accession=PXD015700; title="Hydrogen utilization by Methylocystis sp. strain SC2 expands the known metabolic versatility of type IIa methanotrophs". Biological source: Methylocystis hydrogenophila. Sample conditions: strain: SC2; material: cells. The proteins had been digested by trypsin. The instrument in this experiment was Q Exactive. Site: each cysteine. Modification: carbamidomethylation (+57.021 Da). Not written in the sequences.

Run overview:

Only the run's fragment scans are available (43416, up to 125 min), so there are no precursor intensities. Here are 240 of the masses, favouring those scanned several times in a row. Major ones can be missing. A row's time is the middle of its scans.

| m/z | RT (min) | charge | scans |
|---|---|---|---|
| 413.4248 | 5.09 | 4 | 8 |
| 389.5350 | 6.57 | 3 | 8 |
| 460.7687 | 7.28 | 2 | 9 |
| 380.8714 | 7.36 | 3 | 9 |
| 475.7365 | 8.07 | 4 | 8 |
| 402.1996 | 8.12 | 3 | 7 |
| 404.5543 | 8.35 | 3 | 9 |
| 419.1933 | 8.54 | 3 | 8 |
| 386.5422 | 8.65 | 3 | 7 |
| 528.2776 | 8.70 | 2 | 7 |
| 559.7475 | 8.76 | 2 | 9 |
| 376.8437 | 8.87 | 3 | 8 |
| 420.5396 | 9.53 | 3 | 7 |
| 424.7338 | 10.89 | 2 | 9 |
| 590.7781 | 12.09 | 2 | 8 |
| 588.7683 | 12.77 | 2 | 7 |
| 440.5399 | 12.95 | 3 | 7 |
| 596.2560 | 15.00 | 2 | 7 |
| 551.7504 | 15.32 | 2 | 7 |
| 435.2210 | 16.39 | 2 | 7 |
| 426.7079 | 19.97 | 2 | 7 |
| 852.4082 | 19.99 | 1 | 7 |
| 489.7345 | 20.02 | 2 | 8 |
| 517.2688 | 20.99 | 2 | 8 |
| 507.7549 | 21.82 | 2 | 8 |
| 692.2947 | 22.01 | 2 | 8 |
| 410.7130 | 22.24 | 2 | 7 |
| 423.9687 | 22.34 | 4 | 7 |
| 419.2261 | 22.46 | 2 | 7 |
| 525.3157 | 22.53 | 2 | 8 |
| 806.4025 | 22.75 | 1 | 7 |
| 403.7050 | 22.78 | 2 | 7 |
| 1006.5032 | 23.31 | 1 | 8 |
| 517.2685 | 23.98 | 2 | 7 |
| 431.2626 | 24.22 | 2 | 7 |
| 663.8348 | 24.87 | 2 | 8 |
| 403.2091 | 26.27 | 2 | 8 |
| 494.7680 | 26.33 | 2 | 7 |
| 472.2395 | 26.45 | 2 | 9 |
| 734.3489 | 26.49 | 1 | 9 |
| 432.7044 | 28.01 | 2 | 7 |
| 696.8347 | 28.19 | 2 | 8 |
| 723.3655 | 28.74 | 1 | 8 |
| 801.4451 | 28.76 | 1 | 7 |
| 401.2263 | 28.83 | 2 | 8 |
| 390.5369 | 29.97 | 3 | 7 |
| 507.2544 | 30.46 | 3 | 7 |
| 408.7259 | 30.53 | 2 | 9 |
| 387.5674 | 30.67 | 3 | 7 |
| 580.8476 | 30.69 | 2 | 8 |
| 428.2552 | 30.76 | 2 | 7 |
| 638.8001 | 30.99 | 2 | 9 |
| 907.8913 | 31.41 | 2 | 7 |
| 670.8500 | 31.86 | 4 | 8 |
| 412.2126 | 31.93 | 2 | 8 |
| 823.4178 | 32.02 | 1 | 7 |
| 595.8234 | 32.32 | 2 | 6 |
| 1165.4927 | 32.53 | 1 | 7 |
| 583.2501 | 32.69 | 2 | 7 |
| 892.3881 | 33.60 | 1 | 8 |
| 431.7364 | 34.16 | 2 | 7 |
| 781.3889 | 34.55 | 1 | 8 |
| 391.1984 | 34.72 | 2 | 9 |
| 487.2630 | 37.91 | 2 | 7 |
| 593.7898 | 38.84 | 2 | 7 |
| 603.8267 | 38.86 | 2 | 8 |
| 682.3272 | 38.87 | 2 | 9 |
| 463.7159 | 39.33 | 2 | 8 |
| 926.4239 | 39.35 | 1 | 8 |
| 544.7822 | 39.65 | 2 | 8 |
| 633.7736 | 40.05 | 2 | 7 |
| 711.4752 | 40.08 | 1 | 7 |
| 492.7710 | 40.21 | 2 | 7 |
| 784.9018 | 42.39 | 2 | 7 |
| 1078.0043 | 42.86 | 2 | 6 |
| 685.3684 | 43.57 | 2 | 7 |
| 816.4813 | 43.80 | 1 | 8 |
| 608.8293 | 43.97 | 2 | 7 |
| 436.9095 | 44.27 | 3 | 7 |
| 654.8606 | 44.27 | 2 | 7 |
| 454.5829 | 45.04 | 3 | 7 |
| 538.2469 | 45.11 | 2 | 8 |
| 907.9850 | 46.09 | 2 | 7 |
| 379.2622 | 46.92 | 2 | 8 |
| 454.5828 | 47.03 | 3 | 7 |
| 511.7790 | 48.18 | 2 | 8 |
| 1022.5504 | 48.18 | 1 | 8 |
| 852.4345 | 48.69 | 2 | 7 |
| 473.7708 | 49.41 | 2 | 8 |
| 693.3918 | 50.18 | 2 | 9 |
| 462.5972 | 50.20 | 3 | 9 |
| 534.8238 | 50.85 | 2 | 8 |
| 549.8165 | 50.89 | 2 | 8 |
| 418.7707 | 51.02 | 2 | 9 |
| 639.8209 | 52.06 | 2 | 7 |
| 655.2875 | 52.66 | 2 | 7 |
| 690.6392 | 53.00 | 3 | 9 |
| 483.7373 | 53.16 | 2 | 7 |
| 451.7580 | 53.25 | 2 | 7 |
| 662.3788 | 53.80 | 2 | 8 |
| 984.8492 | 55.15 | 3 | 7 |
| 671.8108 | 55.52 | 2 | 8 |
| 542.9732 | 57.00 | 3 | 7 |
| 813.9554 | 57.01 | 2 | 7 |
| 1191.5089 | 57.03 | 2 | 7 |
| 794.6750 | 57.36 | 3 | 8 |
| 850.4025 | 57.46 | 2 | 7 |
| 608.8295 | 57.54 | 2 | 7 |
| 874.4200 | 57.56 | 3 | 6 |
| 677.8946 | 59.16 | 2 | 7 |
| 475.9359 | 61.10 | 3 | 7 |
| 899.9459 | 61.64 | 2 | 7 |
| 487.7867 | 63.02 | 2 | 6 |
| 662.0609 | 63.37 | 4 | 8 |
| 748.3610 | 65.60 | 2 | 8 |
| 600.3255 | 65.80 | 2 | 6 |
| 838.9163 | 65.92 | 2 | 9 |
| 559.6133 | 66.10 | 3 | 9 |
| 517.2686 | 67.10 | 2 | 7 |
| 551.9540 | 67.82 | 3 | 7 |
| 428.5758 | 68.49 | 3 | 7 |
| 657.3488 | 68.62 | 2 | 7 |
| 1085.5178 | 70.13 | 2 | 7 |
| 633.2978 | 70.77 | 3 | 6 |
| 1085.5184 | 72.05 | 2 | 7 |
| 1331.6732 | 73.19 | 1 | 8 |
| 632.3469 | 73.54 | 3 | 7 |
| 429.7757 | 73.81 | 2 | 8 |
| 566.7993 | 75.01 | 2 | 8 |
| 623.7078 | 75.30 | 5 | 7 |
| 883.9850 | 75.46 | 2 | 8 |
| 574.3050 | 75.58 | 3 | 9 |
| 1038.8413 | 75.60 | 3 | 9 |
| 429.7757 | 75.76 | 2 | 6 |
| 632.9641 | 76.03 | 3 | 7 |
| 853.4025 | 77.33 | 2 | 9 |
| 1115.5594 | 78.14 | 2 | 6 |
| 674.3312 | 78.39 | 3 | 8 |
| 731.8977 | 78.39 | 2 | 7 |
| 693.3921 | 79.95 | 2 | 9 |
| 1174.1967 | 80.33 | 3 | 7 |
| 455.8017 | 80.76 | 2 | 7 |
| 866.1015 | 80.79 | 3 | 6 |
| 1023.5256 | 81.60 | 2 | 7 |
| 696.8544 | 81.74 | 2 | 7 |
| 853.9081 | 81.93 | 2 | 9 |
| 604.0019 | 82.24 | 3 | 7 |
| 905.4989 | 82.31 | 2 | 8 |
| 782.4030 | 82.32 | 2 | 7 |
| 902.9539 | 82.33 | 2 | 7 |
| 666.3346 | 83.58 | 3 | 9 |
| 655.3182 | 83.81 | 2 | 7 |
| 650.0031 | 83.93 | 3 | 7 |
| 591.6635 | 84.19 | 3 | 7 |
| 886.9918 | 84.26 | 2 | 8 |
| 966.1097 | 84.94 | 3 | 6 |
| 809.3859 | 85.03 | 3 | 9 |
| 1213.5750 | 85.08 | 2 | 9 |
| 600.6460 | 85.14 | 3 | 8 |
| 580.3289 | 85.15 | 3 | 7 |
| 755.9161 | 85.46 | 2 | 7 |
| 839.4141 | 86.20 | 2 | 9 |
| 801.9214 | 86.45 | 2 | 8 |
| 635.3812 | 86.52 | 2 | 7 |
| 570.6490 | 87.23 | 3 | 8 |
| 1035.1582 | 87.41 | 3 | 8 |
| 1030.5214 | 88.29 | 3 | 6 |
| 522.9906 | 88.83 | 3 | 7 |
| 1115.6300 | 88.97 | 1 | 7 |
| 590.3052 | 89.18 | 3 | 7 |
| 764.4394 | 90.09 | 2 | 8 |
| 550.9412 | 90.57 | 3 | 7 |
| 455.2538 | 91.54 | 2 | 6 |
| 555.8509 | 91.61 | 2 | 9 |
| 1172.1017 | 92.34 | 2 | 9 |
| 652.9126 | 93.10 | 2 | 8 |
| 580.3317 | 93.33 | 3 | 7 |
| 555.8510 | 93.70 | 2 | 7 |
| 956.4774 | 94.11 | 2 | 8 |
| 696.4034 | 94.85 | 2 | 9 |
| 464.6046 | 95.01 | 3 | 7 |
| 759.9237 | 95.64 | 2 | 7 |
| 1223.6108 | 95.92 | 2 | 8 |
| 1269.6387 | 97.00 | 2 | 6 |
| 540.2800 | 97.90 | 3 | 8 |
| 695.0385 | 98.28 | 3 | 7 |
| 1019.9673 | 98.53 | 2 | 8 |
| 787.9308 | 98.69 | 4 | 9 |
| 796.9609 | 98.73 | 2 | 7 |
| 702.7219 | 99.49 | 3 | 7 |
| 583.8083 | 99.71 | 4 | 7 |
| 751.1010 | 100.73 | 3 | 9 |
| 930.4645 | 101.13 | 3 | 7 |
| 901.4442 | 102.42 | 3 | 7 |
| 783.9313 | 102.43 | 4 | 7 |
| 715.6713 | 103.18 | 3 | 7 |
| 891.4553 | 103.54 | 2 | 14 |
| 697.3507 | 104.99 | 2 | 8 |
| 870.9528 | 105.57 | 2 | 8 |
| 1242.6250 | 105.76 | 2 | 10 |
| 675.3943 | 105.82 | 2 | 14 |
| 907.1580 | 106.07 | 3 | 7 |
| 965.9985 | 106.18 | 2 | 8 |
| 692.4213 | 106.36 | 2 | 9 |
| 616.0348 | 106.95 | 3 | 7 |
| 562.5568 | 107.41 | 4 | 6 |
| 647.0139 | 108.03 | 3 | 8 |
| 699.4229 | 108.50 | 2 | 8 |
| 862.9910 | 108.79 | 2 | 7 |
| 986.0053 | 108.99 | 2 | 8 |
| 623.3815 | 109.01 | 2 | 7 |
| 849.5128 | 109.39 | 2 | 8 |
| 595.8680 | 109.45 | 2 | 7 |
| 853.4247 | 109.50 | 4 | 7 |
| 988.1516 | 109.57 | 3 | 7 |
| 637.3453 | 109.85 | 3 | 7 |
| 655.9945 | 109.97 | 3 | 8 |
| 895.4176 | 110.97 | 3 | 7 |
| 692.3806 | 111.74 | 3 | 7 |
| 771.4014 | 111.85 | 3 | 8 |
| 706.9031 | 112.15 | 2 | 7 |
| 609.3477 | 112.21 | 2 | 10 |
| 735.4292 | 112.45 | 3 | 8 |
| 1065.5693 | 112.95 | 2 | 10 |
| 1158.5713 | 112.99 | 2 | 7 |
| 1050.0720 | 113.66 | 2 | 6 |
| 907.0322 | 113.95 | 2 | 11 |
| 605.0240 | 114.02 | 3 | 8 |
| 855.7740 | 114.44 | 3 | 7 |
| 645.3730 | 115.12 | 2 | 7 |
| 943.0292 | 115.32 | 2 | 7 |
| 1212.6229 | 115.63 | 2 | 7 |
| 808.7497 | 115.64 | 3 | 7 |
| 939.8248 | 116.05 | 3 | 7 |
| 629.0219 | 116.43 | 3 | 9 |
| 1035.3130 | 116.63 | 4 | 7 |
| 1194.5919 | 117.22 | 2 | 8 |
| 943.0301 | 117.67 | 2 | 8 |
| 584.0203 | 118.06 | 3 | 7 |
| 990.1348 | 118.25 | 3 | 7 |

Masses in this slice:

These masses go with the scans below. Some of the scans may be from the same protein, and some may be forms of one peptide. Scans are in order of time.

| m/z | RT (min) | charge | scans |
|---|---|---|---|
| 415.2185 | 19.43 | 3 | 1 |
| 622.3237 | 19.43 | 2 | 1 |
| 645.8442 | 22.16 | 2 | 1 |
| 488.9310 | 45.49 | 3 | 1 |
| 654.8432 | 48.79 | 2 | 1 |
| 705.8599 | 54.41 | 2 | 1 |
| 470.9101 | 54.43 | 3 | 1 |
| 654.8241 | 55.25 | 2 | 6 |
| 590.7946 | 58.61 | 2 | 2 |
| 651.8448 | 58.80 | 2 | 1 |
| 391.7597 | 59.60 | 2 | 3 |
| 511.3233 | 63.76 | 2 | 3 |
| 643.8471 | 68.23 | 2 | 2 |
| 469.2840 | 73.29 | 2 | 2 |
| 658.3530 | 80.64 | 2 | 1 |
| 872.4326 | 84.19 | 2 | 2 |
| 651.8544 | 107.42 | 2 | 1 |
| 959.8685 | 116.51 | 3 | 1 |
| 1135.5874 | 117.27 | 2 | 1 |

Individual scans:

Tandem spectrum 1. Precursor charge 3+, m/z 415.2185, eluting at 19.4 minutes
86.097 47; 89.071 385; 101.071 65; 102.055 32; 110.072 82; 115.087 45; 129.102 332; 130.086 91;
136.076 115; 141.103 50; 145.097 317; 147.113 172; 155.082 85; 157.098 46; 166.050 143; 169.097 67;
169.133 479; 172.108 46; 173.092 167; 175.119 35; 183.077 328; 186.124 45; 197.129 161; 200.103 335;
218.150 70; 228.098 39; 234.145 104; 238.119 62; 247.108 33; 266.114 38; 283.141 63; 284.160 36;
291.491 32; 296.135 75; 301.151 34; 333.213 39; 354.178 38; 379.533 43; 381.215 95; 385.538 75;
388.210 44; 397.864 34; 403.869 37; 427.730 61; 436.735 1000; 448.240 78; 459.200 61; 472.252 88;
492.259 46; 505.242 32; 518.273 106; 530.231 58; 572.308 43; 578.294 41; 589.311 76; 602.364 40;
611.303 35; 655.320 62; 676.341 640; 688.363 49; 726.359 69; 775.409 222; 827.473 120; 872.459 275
Top candidate: AQTAPVSAHYAK
Estimated probability: 0.99
Source protein: Adenylate kinase (adk, A0ABX6EIL0, Methylocystis rosea)
Interpreted peaks: 436.735 is y8 2+, 676.341 is y6, 169.133 is internal-PV-CO, 200.103 is b2, 129.102 is y1-H2O, 183.077 is b2-NH3, 145.097 is internal-TA-CO, 872.459 is y8, 775.409 is y7, 147.113 is y1, 173.092 is internal-TA, 197.129 is internal-PV, 136.076 is Y immonium, 518.273 is y4, 381.215 is y3, 130.086 is y1-NH3, 472.252 is y9 2+, 155.082 is internal-TA-H2O, 110.072 is H immonium, 589.311 is y5, 296.135 is internal-SAH, 218.150 is y2, 169.097 is internal-AP, 101.071 is Q immonium, 283.141 is b3-H2O, 655.320 is internal-PVSAHY, 459.200 is internal-SAHY, 427.730 is y8-H2O 2+, 141.103 is internal-AP-CO, 492.259 is internal-PVSAH, 172.108 is a2, 388.210 is y7 2+, 578.294 is y11-NH3 2+, 354.178 is b4-H2O, 284.160 is internal-PVS, 301.151 is b3, 505.242 is b10-NH3 2+

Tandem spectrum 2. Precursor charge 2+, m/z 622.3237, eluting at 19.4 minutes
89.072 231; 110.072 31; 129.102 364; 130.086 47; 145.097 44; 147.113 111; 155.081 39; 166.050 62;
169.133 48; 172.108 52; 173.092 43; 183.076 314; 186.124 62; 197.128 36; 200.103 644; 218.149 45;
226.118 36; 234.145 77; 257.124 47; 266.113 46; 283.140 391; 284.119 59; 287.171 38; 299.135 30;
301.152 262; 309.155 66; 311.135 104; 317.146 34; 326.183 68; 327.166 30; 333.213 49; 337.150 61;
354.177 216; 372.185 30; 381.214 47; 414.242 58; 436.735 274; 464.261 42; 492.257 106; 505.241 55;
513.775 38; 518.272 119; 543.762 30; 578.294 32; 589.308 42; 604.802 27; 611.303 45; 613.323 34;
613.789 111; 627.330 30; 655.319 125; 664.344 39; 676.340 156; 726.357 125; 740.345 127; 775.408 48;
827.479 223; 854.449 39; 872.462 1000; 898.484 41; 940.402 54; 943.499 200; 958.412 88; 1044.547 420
Same neutral mass as scan 1, in a different charge state and at about the same time. Shared peaks include scan 1's y2, y3, y4, y5, y6, y7, y8 and y8 2+.
Top candidate: AQTAPVSAHYAK
Estimated probability: 0.99
Source protein: Adenylate kinase (adk, A0ABX6EIL0, Methylocystis rosea)
Interpreted peaks: 872.462 is y8, 200.103 is b2, 1044.547 is y10, 283.140 is b3-H2O, 129.102 is y1-H2O, 183.076 is b2-NH3, 436.735 is y8 2+, 301.152 is b3, 354.177 is b4-H2O, 943.499 is y9, 676.340 is y6, 655.319 is internal-PVSAHY, 518.272 is y4, 147.113 is y1, 492.257 is internal-PVSAH, 505.241 is b10-NH3 2+, 172.108 is a2, 169.133 is internal-PV-CO, 775.408 is y7, 130.086 is y1-NH3, 381.214 is y3, 218.149 is y2, 145.097 is internal-TA-CO, 173.092 is internal-TA, 589.308 is y5, 155.081 is internal-TA-H2O, 854.449 is y8-H2O, 513.775 is y10-H2O 2+, 197.128 is internal-PV, 613.323 is prec-H2O 2+, 578.294 is y11-NH3 2+, 110.072 is H immonium, 372.185 is b4

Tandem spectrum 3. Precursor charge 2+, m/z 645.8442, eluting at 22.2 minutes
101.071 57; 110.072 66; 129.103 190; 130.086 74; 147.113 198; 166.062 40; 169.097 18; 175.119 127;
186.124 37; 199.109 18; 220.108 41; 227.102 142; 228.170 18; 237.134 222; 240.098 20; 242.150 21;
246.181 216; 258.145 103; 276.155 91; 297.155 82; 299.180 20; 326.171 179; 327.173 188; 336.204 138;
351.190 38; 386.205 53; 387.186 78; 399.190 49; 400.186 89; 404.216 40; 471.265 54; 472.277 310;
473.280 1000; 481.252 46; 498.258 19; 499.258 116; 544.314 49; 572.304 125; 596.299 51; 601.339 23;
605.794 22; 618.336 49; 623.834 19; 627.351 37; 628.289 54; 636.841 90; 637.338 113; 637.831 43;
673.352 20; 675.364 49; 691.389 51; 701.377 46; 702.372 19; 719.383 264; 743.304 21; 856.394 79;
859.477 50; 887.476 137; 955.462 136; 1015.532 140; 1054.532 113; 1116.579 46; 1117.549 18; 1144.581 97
Top candidate: RATFAATPAQEK
Estimated probability: 0.90
Source protein: NAD(P)-binding protein (F7D13_06065, A0ABX6EIE4, Methylocystis rosea)
Interpreted peaks: 719.383 is b7, 147.113 is y1, 129.103 is y1-H2O, 1015.532 is b10, 887.476 is b9, 572.304 is y5, 637.338 is prec-H2O 2+ 13C, 258.145 is y2-H2O, 1144.581 is b11, 276.155 is y2, 636.841 is prec-H2O 2+, 297.155 is internal-PAQ, 387.186 is y3-NH3, 130.086 is y1-NH3, 101.071 is Q immonium, 386.205 is y3-H2O, 691.389 is a7, 859.477 is a9, 618.336 is b6, 1116.579 is a11, 701.377 is b7-H2O, 404.216 is y3, 351.190 is b7-H2O 2+, 673.352 is y6, 1117.549 is y11-NH3

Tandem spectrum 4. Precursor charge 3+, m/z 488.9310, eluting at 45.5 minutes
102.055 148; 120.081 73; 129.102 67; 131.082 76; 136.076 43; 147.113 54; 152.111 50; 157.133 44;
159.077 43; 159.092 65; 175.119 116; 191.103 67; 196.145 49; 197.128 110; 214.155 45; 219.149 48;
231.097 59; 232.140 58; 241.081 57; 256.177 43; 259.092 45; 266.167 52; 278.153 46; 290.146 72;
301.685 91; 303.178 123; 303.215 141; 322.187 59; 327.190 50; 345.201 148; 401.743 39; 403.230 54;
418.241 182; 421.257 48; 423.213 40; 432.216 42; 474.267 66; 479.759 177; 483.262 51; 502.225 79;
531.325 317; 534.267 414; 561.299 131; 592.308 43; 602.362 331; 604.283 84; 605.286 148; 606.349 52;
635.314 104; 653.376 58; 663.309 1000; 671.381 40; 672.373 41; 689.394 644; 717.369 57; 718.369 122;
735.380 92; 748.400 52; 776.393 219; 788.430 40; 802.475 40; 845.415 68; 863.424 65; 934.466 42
Top candidate: RVYDELSALDRK
Estimated probability: 0.99
Source protein: Uncharacterized protein (EHO51_03495, A0A3G8M3I9, Methylocystis rosea)
Interpreted peaks: 663.309 is b5, 689.394 is y6, 534.267 is b4, 602.362 is y5, 531.325 is y4, 776.393 is b6, 418.241 is y3, 102.055 is E immonium, 345.201 is y6 2+, 303.215 is y2, 635.314 is a5, 301.685 is y5 2+, 131.082 is internal-SA-CO, 120.081 is b2-NH3 2+, 845.415 is b7-H2O, 129.102 is y1-H2O, 863.424 is b7, 147.113 is y1, 266.167 is y4 2+, 748.400 is a6, 152.111 is y2 2+, 136.076 is Y immonium, 159.077 is internal-SA, 256.177 is b2, 432.216 is b7 2+, 934.466 is b8, 672.373 is y6-NH3, 802.475 is y7, 671.381 is y6-H2O, 423.213 is b7-H2O 2+, 401.743 is y7 2+

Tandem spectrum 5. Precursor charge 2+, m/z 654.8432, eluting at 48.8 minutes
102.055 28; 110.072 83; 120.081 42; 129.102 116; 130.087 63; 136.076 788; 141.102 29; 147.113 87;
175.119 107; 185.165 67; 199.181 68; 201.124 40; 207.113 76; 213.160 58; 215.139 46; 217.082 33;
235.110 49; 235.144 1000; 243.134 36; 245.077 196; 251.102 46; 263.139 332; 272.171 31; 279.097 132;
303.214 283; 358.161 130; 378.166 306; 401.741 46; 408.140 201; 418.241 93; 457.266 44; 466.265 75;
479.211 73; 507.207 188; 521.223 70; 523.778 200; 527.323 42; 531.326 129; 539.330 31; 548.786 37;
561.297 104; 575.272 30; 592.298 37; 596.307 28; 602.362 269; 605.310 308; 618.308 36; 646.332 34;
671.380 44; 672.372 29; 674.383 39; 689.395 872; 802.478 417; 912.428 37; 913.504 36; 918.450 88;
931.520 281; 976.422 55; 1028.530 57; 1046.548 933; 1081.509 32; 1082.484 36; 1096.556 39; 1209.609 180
Against scan 4, this peptide measures about 156.10 Da lighter. Shared peaks include scan 4's y1, y2, y3, y4, y5, y6, y7 and y7 2+. Shifted by that mass: scan 4's b4 to 378.166 (b3 here), b5 to 507.207 (b4 here).
Top candidate: VYDELSALDRK
Estimated probability: 0.99
Source protein: Uncharacterized protein (EHO51_03495, A0A3G8M3I9, Methylocystis rosea)
Interpreted peaks: 235.144 is a2, 1046.548 is y9, 689.395 is y6, 136.076 is Y immonium, 802.478 is y7, 263.139 is b2, 605.310 is y10 2+, 378.166 is b3, 303.214 is y2, 931.520 is y8, 602.362 is y5, 408.140 is internal-YDE, 523.778 is y9 2+, 245.077 is internal-DE, 507.207 is b4, 1209.609 is y10, 279.097 is internal-YD, 358.161 is internal-DEL, 531.326 is y4, 129.102 is y1-H2O, 418.241 is y3, 147.113 is y1, 466.265 is y8 2+, 479.211 is a4, 521.223 is internal-YDEL, 130.087 is y1-NH3, 1028.530 is y9-H2O, 215.139 is internal-EL-CO, 251.102 is internal-YD-CO, 401.741 is y7 2+, 671.380 is y6-H2O, 201.124 is internal-LS, 913.504 is y8-H2O, 243.134 is internal-EL, 646.332 is prec-NH3 2+, 217.082 is internal-DE-CO, 672.372 is y6-NH3, 596.307 is y10-H2O 2+, 102.055 is E immonium

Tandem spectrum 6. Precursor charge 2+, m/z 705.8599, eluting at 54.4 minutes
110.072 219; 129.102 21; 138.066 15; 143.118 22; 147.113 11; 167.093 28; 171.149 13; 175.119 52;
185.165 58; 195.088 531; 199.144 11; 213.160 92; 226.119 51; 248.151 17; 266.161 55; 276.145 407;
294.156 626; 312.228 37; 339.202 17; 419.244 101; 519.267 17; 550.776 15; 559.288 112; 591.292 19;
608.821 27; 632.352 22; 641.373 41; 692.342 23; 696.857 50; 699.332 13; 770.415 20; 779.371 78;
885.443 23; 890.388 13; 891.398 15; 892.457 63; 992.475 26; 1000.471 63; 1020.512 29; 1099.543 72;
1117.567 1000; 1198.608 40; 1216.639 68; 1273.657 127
Top candidate: HGVPQLSTGDMLR
Estimated probability: 0.99
Source protein: a variant or close relative of Adenylate kinase (adk, A0ABX6EIL0, Methylocystis rosea)
Interpreted peaks: 1117.567 is y10, 294.156 is b3, 195.088 is b2, 276.145 is b3-H2O, 110.072 is H immonium, 1273.657 is y12, 559.288 is y10 2+, 419.244 is y3, 779.371 is y7, 1216.639 is y11, 892.457 is y8, 266.161 is a3, 175.119 is y1, 226.119 is internal-PQ, 696.857 is prec-H2O 2+, 1020.512 is y9, 167.093 is a2, 608.821 is y11 2+, 992.475 is b10, 692.342 is y6, 632.352 is b6, 591.292 is y5, 519.267 is b5, 339.202 is internal-PQL, 550.776 is y10-NH3 2+

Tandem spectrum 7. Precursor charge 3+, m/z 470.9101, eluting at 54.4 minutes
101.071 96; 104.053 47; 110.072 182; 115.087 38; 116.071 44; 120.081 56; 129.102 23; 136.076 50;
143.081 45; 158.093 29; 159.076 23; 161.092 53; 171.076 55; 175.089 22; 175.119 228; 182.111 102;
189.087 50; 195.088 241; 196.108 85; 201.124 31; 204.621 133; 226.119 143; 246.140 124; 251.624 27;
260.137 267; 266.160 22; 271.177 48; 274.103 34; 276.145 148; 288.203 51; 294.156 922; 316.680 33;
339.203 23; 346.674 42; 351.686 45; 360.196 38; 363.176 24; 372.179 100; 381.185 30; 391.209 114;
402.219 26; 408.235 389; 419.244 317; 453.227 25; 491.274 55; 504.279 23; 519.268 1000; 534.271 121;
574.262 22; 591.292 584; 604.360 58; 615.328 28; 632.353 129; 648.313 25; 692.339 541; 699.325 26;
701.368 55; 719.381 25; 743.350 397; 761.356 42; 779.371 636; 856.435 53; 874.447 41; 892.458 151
The same neutral mass as scan 6, at another charge and at about the same time. The peaks in common include scan 6's b5, b6, y1, y3, y5, y6, y7 and y8.
Top candidate: HGVPQLSTGDMLR
Estimated probability: 0.99
Source protein: a variant or close relative of Adenylate kinase (adk, A0ABX6EIL0, Methylocystis rosea)
Interpreted peaks: 519.268 is b5, 294.156 is b3, 779.371 is y7, 591.292 is y5, 692.339 is y6, 419.244 is y3, 260.137 is b5 2+, 195.088 is b2, 175.119 is y1, 110.072 is H immonium, 892.458 is y8, 276.145 is b3-H2O, 226.119 is internal-PQ, 632.353 is b6, 534.271 is y4, 391.209 is b4, 101.071 is Q immonium, 196.108 is b4 2+, 604.360 is a6, 171.076 is internal-ST-H2O, 491.274 is a5, 701.368 is b7-H2O, 161.092 is internal-ST-CO, 288.203 is y2, 189.087 is internal-ST, 271.177 is y2-NH3, 104.053 is M immonium, 351.686 is b7-NH3 2+, 346.674 is y6 2+, 761.356 is y7-H2O, 874.447 is y8-H2O, 360.196 is b7 2+, 274.103 is internal-TGD, 316.680 is b6 2+, 201.124 is internal-LS, 381.185 is y7-H2O 2+, 158.093 is y1-NH3, 615.328 is b6-NH3, 251.624 is b5-NH3 2+, 402.219 is y3-NH3, 719.381 is b7, 159.076 is internal-TG, 339.203 is internal-PQL, 266.160 is a3, 574.262 is y5-NH3

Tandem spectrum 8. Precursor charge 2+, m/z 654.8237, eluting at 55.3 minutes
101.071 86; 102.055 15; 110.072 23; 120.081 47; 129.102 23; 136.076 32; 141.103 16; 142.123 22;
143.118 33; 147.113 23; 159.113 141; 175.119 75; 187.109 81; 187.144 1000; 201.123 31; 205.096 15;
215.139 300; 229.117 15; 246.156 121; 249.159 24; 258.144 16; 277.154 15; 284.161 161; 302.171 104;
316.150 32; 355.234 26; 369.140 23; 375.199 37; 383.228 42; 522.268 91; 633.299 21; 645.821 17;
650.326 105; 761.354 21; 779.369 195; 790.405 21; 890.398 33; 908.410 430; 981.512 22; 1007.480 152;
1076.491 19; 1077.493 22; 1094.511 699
Top candidate: TLSVEEQFEAR
Estimated probability: 0.99
Source protein: Small ribosomal subunit protein uS14 (rpsN, A0A3G8M9L0, Methylocystis rosea)
Interpreted peaks: 187.144 is a2, 1094.511 is y9, 908.410 is y7, 215.139 is b2, 779.369 is y6, 284.161 is b3-H2O, 1007.480 is y8, 159.113 is internal-SV-CO, 246.156 is y2, 650.326 is y5, 302.171 is b3, 522.268 is y4, 101.071 is Q immonium, 187.109 is internal-SV, 175.119 is y1, 120.081 is F immonium, 383.228 is b4-H2O, 375.199 is y3, 890.398 is y7-H2O, 316.150 is internal-SVE, 201.123 is internal-LS, 1077.493 is y9-NH3, 761.354 is y6-H2O, 633.299 is y5-NH3, 645.821 is prec-H2O 2+, 102.055 is E immonium, 229.117 is internal-VE

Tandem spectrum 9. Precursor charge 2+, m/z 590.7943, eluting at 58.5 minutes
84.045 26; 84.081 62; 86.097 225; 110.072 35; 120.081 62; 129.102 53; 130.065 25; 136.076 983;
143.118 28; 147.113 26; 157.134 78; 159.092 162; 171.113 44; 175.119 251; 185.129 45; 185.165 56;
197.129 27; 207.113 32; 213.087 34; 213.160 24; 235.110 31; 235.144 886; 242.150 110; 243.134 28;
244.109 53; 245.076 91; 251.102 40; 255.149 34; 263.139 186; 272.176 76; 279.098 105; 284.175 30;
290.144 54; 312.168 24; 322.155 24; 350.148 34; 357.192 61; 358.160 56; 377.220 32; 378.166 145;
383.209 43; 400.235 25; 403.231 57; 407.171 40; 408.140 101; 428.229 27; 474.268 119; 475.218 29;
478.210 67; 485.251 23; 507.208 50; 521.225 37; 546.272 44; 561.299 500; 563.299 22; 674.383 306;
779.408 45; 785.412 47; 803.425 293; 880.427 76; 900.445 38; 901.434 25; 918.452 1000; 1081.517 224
Against scan 5, this peptide measures about 128.10 Da lighter. Shared peaks include scan 5's b2, b3 and b4. Moved by the same mass: that scan's y2 to 175.119 (y1 here), y3 to 290.144 (y2 here), y4 to 403.231 (y3 here), y5 to 474.268 (y4 here), y6 to 561.299 (y5 here).
Top candidate: VYDELSALDR
Estimated probability: 0.99
Source protein: Uncharacterized protein (EHO51_03495, A0A3G8M3I9, Methylocystis rosea)
Interpreted peaks: 918.452 is y8, 136.076 is Y immonium, 235.144 is a2, 561.299 is y5, 674.383 is y6, 803.425 is y7, 175.119 is y1, 86.097 is L/I immonium, 1081.517 is y9, 263.139 is b2, 378.166 is b3, 474.268 is y4, 279.098 is internal-YD, 408.140 is internal-YDE, 245.076 is internal-DE, 157.134 is internal-AL-CO, 403.231 is y3, 358.160 is internal-DEL, 290.144 is y2, 507.208 is b4, 785.412 is y7-H2O, 185.129 is internal-AL, 251.102 is internal-YD-CO, 900.445 is y8-H2O, 521.225 is internal-YDEL, 243.134 is internal-EL, 84.045 is E-H2O immonium, 901.434 is y8-NH3

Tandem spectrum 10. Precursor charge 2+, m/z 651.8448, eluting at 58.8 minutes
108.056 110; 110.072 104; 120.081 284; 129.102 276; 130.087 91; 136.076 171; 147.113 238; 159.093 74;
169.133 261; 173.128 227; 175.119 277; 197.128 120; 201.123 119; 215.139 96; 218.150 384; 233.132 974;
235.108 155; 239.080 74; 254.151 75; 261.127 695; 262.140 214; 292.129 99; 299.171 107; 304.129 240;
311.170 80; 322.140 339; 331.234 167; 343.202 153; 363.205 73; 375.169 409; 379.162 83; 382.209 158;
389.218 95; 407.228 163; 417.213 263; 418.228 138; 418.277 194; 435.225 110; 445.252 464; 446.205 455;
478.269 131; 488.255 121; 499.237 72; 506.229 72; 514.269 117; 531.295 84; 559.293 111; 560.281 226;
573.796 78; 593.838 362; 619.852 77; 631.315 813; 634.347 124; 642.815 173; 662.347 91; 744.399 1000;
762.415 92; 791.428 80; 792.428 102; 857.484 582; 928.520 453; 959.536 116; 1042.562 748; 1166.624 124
Top candidate: M[Oxidation]LNALIADAQAR
Estimated probability: 0.99
Source protein: Uncharacterized protein (EHO51_03495, A0A3G8M3I9, Methylocystis rosea)
Interpreted peaks: 744.399 is y7, 233.132 is a2, 631.315 is y6, 1042.562 is y10, 261.127 is b2, 857.484 is y8, 445.252 is y4, 446.205 is b4, 928.520 is y9, 375.169 is b3, 175.119 is y1, 560.281 is y5, 382.209 is b4-CH4SO, 197.128 is b2-CH4SO, 559.293 is b5, 299.171 is internal-LNA, 531.295 is a5, 311.170 is b3-CH4SO

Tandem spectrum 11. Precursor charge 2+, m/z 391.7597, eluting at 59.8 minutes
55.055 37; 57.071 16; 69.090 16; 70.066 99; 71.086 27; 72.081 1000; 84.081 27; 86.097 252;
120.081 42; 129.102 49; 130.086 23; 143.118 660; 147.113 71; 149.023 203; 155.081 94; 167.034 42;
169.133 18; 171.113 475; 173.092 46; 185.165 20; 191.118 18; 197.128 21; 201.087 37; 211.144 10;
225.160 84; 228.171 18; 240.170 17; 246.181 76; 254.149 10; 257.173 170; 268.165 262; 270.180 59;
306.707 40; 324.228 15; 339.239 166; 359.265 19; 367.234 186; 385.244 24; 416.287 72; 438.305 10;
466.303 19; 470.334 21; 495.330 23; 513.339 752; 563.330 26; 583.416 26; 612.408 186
Top candidate: GLVPGLVK
Estimated probability: 0.99
Source protein: Small ribosomal subunit protein uS14 (rpsN, A0A3G8M9L0, Methylocystis rosea)
Interpreted peaks: 72.081 is V immonium, 513.339 is y5, 143.118 is a2, 171.113 is b2, 268.165 is internal-PGL, 86.097 is L/I immonium, 612.408 is y6, 367.234 is b4, 257.173 is y5 2+, 339.239 is a4, 70.066 is P immonium, 155.081 is internal-PG, 246.181 is y2, 416.287 is y4, 147.113 is y1, 270.180 is b3, 129.102 is y1-H2O, 306.707 is y6 2+, 84.081 is K-NH3 immonium, 130.086 is y1-NH3, 197.128 is internal-VP, 359.265 is y3, 169.133 is internal-VP-CO, 228.171 is y2-H2O, 254.149 is internal-VPG

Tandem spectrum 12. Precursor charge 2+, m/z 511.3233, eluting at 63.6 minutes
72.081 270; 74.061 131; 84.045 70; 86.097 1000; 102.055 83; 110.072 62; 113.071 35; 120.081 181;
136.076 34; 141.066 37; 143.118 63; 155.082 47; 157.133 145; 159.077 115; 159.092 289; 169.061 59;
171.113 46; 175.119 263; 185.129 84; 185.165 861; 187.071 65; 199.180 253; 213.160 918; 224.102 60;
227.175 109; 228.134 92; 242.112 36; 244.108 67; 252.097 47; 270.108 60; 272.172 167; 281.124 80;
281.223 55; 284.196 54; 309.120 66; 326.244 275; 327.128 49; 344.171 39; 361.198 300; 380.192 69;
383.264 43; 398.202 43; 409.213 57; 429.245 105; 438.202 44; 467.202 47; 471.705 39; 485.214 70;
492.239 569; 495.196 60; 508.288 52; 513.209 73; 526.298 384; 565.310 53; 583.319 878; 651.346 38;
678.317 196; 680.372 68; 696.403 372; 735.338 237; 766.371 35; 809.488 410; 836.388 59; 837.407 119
Top candidate: LVLLGPPGAGK
Estimated probability: 0.99
Source protein: Adenylate kinase (adk, A0ABX6EIL0, Methylocystis rosea)
Interpreted peaks: 86.097 is L/I immonium, 213.160 is b2, 583.319 is y7, 185.165 is a2, 809.488 is y9, 526.298 is y6, 696.403 is y8, 326.244 is b3, 72.081 is V immonium, 199.180 is internal-LL-CO, 227.175 is internal-LL, 429.245 is y5, 380.192 is internal-PPGAG, 143.118 is internal-LG-CO, 284.196 is internal-LLG, 155.082 is internal-GP, 171.113 is internal-LG, 383.264 is internal-VLLG
Probably mixed in: EGTGWMWR/2 at m/z 511.73, with 175.119 is y1, 187.071 is b2, 361.198 is y2, 492.239 is y3, 678.317 is y4, 735.338 is y5, 836.388 is y6

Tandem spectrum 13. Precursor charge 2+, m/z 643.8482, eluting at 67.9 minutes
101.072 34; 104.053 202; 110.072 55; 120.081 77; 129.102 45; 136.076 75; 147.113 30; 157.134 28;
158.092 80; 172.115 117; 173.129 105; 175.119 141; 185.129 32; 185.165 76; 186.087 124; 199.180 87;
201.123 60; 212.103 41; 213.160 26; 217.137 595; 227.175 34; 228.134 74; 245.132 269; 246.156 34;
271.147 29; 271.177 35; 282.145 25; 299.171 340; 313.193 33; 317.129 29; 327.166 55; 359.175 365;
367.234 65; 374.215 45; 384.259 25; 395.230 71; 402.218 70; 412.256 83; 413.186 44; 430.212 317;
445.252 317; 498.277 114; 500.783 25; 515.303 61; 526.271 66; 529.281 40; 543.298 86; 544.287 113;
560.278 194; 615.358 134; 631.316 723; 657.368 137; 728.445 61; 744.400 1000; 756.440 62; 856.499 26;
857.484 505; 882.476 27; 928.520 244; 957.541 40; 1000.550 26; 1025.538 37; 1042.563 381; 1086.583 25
Against scan 10, this peptide measures about 15.99 Da lighter. The peaks in common include scan 10's y1, y4, y5, y6, y7, y8, y9 and y10. Shifted by that mass: scan 10's b2 to 245.132, b3 to 359.175, b4 to 430.212, b5 to 543.298.
Top candidate: MLNALIADAQAR
Estimated probability: 0.99
Source protein: Uncharacterized protein (EHO51_03495, A0A3G8M3I9, Methylocystis rosea)
Interpreted peaks: 744.400 is y7, 631.316 is y6, 217.137 is a2, 857.484 is y8, 1042.563 is y10, 359.175 is b3, 299.171 is internal-LNA, 445.252 is y4, 430.212 is b4, 245.132 is b2, 928.520 is y9, 104.053 is M immonium, 560.278 is y5, 175.119 is y1, 186.087 is internal-NA, 199.180 is internal-LI-CO, 543.298 is b5, 412.256 is internal-LNAL, 158.092 is y1-NH3, 228.134 is internal-LN, 402.218 is a4, 526.271 is b5-NH3, 515.303 is a5, 374.215 is y3, 413.186 is b4-NH3, 1025.538 is y10-NH3, 246.156 is y2, 227.175 is internal-LI, 101.072 is Q immonium, 185.129 is internal-AL, 157.134 is internal-AL-CO

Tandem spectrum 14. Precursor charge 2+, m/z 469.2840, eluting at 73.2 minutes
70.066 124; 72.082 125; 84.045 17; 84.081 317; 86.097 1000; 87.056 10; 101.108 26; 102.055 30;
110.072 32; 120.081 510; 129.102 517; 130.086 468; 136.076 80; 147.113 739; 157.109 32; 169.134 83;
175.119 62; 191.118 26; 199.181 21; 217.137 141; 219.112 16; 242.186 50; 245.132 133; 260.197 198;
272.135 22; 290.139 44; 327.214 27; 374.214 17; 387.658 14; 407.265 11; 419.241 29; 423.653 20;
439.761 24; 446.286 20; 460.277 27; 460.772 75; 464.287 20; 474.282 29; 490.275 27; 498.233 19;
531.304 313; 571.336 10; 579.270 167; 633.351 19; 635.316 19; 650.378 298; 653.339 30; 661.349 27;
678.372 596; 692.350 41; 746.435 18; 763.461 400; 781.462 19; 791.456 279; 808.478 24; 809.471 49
Top candidate: RGFLGFLK
Estimated probability: 0.99
Source protein: Uncharacterized protein (EHO51_03495, A0A3G8M3I9, Methylocystis rosea)
Interpreted peaks: 86.097 is L/I immonium, 147.113 is y1, 678.372 is b6, 129.102 is y1-H2O, 120.081 is F immonium, 130.086 is y1-NH3, 763.461 is a7, 84.081 is K-NH3 immonium, 531.304 is b5, 650.378 is a6, 791.456 is b7, 260.197 is y2, 460.772 is prec-NH3 2+, 242.186 is y2-H2O, 474.282 is b4, 661.349 is b6-NH3, 460.277 is prec-H2O 2+, 101.108 is K immonium, 464.287 is y4, 446.286 is a4, 781.462 is y7, 407.265 is y3

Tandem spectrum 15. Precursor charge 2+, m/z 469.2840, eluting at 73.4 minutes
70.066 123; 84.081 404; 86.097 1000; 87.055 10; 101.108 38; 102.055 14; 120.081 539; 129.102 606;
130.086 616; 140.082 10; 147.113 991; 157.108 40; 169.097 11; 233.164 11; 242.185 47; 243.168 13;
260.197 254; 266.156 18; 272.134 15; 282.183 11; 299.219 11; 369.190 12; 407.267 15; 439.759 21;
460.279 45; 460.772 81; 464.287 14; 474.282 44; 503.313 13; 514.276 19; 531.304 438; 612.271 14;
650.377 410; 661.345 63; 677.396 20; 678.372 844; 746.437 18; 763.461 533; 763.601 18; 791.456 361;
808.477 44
The same precursor as scan 14 and at about the same time. Shared peaks include scan 14's b4, b5, b6, b7, y1, y2, y3 and y4.
Top candidate: RGFLGFLK
Estimated probability: 0.98
Source protein: Uncharacterized protein (EHO51_03495, A0A3G8M3I9, Methylocystis rosea)
Interpreted peaks: 86.097 is L/I immonium, 147.113 is y1, 678.372 is b6, 130.086 is y1-NH3, 129.102 is y1-H2O, 120.081 is F immonium, 763.461 is a7, 531.304 is b5, 650.377 is a6, 84.081 is K-NH3 immonium, 791.456 is b7, 260.197 is y2, 460.772 is prec-NH3 2+, 661.345 is b6-NH3, 242.185 is y2-H2O, 460.279 is prec-H2O 2+, 474.282 is b4, 101.108 is K immonium, 514.276 is b5-NH3, 266.156 is b5 2+, 407.267 is y3, 464.287 is y4, 243.168 is y2-NH3

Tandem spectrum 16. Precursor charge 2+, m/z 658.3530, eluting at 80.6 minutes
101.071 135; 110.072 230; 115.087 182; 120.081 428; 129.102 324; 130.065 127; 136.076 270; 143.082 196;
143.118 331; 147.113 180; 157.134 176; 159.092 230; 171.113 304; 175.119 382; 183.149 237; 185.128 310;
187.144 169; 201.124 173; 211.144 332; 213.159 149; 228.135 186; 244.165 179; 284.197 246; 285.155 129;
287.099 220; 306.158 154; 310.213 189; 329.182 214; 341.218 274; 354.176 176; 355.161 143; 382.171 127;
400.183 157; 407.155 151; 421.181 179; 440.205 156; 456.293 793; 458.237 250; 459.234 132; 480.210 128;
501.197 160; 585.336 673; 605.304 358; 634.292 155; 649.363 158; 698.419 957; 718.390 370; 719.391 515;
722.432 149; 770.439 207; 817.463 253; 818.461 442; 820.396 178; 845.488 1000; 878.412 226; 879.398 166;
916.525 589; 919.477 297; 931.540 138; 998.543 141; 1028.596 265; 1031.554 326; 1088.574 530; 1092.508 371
Top candidate: GGLGDAFIEPALR
Estimated probability: 0.99
Source protein: NAD(P)-binding protein (F7D13_06065, A0ABX6EIE4, Methylocystis rosea)
Interpreted peaks: 845.488 is y7, 698.419 is y6, 456.293 is y4, 585.336 is y5, 916.525 is y8, 1088.574 is y10, 120.081 is F immonium, 175.119 is y1, 1031.554 is y9, 228.135 is b3, 400.183 is b5, 285.155 is b4, 382.171 is b5-H2O
Probably mixed in: DGNPLVIFPEGR/2 at m/z 657.35, with 287.099 is b3, 458.237 is y4, 605.304 is y5, 718.390 is y6

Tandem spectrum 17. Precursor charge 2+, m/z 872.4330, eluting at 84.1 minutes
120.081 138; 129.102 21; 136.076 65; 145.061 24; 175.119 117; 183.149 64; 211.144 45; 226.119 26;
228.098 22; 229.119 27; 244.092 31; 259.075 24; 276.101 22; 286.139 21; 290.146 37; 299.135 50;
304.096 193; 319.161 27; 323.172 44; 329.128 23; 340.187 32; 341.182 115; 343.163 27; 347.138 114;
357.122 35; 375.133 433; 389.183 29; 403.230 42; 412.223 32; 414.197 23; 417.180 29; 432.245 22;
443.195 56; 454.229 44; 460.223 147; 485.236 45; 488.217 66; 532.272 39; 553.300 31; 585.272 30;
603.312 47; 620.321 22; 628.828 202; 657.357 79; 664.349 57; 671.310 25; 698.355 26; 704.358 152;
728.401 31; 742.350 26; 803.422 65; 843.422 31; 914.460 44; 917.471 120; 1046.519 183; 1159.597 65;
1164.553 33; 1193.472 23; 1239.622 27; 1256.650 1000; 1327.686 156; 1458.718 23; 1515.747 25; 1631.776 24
Top candidate: IDGMAPIENVTAEIDR
Estimated probability: 0.99
Source protein: Adenylate kinase (adk, A0ABX6EIL0, Methylocystis rosea)
Interpreted peaks: 1256.650 is y11, 375.133 is internal-DGMA, 628.828 is y11 2+, 304.096 is internal-DGM, 1046.519 is y9, 1327.686 is y12, 704.358 is y6, 460.223 is a5, 917.471 is y8, 175.119 is y1, 488.217 is b5, 1159.597 is y10, 803.422 is y7, 183.149 is internal-PI-CO, 664.349 is y12 2+, 603.312 is y5, 211.144 is internal-PI, 454.229 is internal-PIEN, 403.230 is y3, 532.272 is y4, 290.146 is y2, 340.187 is internal-PIE, 553.300 is internal-PIENV, 244.092 is internal-EN, 585.272 is b6, 417.180 is b4, 389.183 is a4, 343.163 is internal-ENV, 1239.622 is y11-NH3, 229.119 is b2, 698.355 is b7, 1515.747 is y14, 1458.718 is y13, 620.321 is y11-NH3 2+, 286.139 is b3

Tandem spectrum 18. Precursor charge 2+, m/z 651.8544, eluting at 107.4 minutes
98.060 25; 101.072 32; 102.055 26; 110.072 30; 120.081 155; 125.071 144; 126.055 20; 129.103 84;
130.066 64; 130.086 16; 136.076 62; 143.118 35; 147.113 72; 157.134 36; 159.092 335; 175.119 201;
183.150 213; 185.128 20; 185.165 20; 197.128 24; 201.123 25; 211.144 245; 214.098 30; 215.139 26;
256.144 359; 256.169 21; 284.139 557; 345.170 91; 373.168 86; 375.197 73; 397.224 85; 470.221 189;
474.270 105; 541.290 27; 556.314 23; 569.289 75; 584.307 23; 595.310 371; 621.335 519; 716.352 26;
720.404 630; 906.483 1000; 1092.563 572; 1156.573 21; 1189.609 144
Top candidate: unknown

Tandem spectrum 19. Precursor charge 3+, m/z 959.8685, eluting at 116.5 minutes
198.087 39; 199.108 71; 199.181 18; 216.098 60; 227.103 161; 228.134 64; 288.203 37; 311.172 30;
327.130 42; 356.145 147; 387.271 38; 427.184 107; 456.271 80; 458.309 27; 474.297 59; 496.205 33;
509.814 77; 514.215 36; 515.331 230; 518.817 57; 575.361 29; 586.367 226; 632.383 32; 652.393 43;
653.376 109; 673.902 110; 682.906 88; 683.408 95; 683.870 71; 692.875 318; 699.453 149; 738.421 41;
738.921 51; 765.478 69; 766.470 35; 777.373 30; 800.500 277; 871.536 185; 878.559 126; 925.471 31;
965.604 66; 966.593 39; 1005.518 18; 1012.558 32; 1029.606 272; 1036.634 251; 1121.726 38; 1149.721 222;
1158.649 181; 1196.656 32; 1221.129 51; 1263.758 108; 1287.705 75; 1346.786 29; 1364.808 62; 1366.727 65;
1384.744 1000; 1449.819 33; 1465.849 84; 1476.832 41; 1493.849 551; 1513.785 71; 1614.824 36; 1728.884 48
Top candidate: LWRPVLLSALNTEPEEASATLAGAVLR
Estimated probability: 0.99
Source protein: NAD(P)-binding protein (F7D13_06065, A0ABX6EIE4, Methylocystis rosea)
Interpreted peaks: 1384.744 is y14, 1493.849 is b13, 692.875 is y14 2+, 800.500 is y8, 1029.606 is y11, 1036.634 is b9, 515.331 is y5, 586.367 is y6, 1149.721 is b10, 871.536 is y9, 1158.649 is y12, 227.103 is internal-EP, 699.453 is y7, 356.145 is internal-EPE, 878.559 is b7, 673.902 is b12-H2O 2+, 1263.758 is b11, 427.184 is internal-PEEA, 683.408 is b12 2+ 13C, 682.906 is b12 2+, 1465.849 is a13, 456.271 is b3, 509.814 is b9-H2O 2+, 199.108 is internal-EP-CO, 1513.785 is y15, 683.870 is y14-H2O 2+, 765.478 is b6, 1366.727 is y14-H2O, 228.134 is internal-LN, 1364.808 is b12, 216.098 is internal-NT, 474.297 is b8-H2O 2+, 518.817 is b9 2+, 738.921 is b13-NH3 2+, 1728.884 is y17, 652.393 is b5, 738.421 is b13-H2O 2+, 1476.832 is b13-NH3, 198.087 is internal-NT-H2O, 1121.726 is a10, 387.271 is y3, 288.203 is y2, 1614.824 is y16, 514.215 is internal-PEEAS, 632.383 is b11 2+, 575.361 is b10 2+, 1346.786 is b12-H2O, 458.309 is y4

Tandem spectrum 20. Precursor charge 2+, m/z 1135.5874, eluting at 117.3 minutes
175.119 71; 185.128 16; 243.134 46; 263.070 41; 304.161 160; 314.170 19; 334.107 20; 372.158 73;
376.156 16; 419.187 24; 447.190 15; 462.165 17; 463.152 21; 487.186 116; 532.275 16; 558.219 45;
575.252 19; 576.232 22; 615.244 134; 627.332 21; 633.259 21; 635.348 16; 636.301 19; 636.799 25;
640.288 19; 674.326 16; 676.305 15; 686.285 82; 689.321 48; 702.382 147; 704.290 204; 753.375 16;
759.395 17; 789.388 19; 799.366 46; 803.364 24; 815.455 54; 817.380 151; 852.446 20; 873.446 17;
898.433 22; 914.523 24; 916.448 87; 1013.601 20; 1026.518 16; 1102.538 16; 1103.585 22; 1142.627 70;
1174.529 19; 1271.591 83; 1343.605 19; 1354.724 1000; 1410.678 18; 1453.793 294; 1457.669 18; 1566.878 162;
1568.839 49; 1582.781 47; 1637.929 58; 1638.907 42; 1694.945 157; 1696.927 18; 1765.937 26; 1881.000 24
Top candidate: EIM[Oxidation]DAGALVPDEVVIGLIDER
Estimated probability: 0.90
Source protein: Adenylate kinase (adk, A0ABX6EIL0, Methylocystis rosea)
Interpreted peaks: 1354.724 is y12, 1453.793 is y13, 704.290 is b7, 1566.878 is y14, 304.161 is y2, 1694.945 is y16, 817.380 is b8, 702.382 is y6, 615.244 is b6-H2O, 487.186 is b4-H2O, 916.448 is b9, 686.285 is b7-H2O, 372.158 is b3-H2O, 175.119 is y1, 1142.627 is y10, 1637.929 is y15, 815.455 is y7, 243.134 is b2, 799.366 is b8-H2O, 558.219 is b5-H2O, 263.070 is internal-M[Oxidation]D, 1765.937 is y17, 914.523 is y8, 419.187 is y3, 1881.000 is y18, 576.232 is b5, 1103.585 is prec-CH4SO 2+, 898.433 is b9-H2O, 633.259 is b6, 852.446 is b9-CH4SO, 1013.601 is y9, 334.107 is internal-M[Oxidation]DA, 789.388 is a8, 185.128 is internal-AL, 376.156 is internal-IM[Oxidation]D, 532.275 is y4, 753.375 is b8-CH4SO, 447.190 is internal-IM[Oxidation]DA

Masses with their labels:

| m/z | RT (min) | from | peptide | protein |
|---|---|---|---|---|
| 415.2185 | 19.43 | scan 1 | AQTAPVSAHYAK | adk |
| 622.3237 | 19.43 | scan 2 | AQTAPVSAHYAK | adk |
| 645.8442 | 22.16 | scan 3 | RATFAATPAQEK | NAD(P)-binding protein (A0ABX6EIE4) |
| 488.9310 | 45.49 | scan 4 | RVYDELSALDRK | Uncharacterized protein (A0A3G8M3I9) |
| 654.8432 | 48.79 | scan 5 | VYDELSALDRK | Uncharacterized protein (A0A3G8M3I9) |
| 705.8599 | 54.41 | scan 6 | HGVPQLSTGDMLR | a variant or close relative of adk |
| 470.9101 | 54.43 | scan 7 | HGVPQLSTGDMLR | a variant or close relative of adk |
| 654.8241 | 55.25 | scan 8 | TLSVEEQFEAR | rpsN |
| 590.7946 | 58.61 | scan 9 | VYDELSALDR | Uncharacterized protein (A0A3G8M3I9) |
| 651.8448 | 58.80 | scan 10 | M[Oxidation]LNALIADAQAR | Uncharacterized protein (A0A3G8M3I9) |
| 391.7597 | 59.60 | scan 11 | GLVPGLVK | rpsN |
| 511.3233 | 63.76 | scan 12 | LVLLGPPGAGK | adk |
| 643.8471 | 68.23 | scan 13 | MLNALIADAQAR | Uncharacterized protein (A0A3G8M3I9) |
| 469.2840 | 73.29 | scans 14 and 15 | RGFLGFLK | Uncharacterized protein (A0A3G8M3I9) |
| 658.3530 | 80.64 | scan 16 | GGLGDAFIEPALR | NAD(P)-binding protein (A0ABX6EIE4) |
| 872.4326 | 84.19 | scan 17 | IDGMAPIENVTAEIDR | adk |
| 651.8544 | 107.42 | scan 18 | not assigned | - |
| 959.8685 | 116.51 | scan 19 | LWRPVLLSALNTEPEEASATLAGAVLR | NAD(P)-binding protein (A0ABX6EIE4) |
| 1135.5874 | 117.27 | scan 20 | EIM[Oxidation]DAGALVPDEVVIGLIDER | adk |

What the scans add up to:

- Scans 1, 2, 6, 7, 12, 17 and 20: 5 peptides of Adenylate kinase (adk, A0ABX6EIL0, Methylocystis rosea) or of its close relatives.
- Scans 3, 16 and 19: 3 peptides of NAD(P)-binding protein (F7D13_06065, A0ABX6EIE4, Methylocystis rosea). These scans cover residues 156-182, 199-211 and 359-370 of its 415 residues.
- Scans 4, 5, 9, 10, 13, 14 and 15: 5 peptides of Uncharacterized protein (EHO51_03495, A0A3G8M3I9, Methylocystis rosea). These scans cover residues 1-12, 43-54 and 58-65 of its 67 residues.
- Scans 8 and 11: 2 peptides of Small ribosomal subunit protein uS14 (rpsN, A0A3G8M9L0, Methylocystis rosea). These scans cover residues 35-45 and 91-98 of its 101 residues.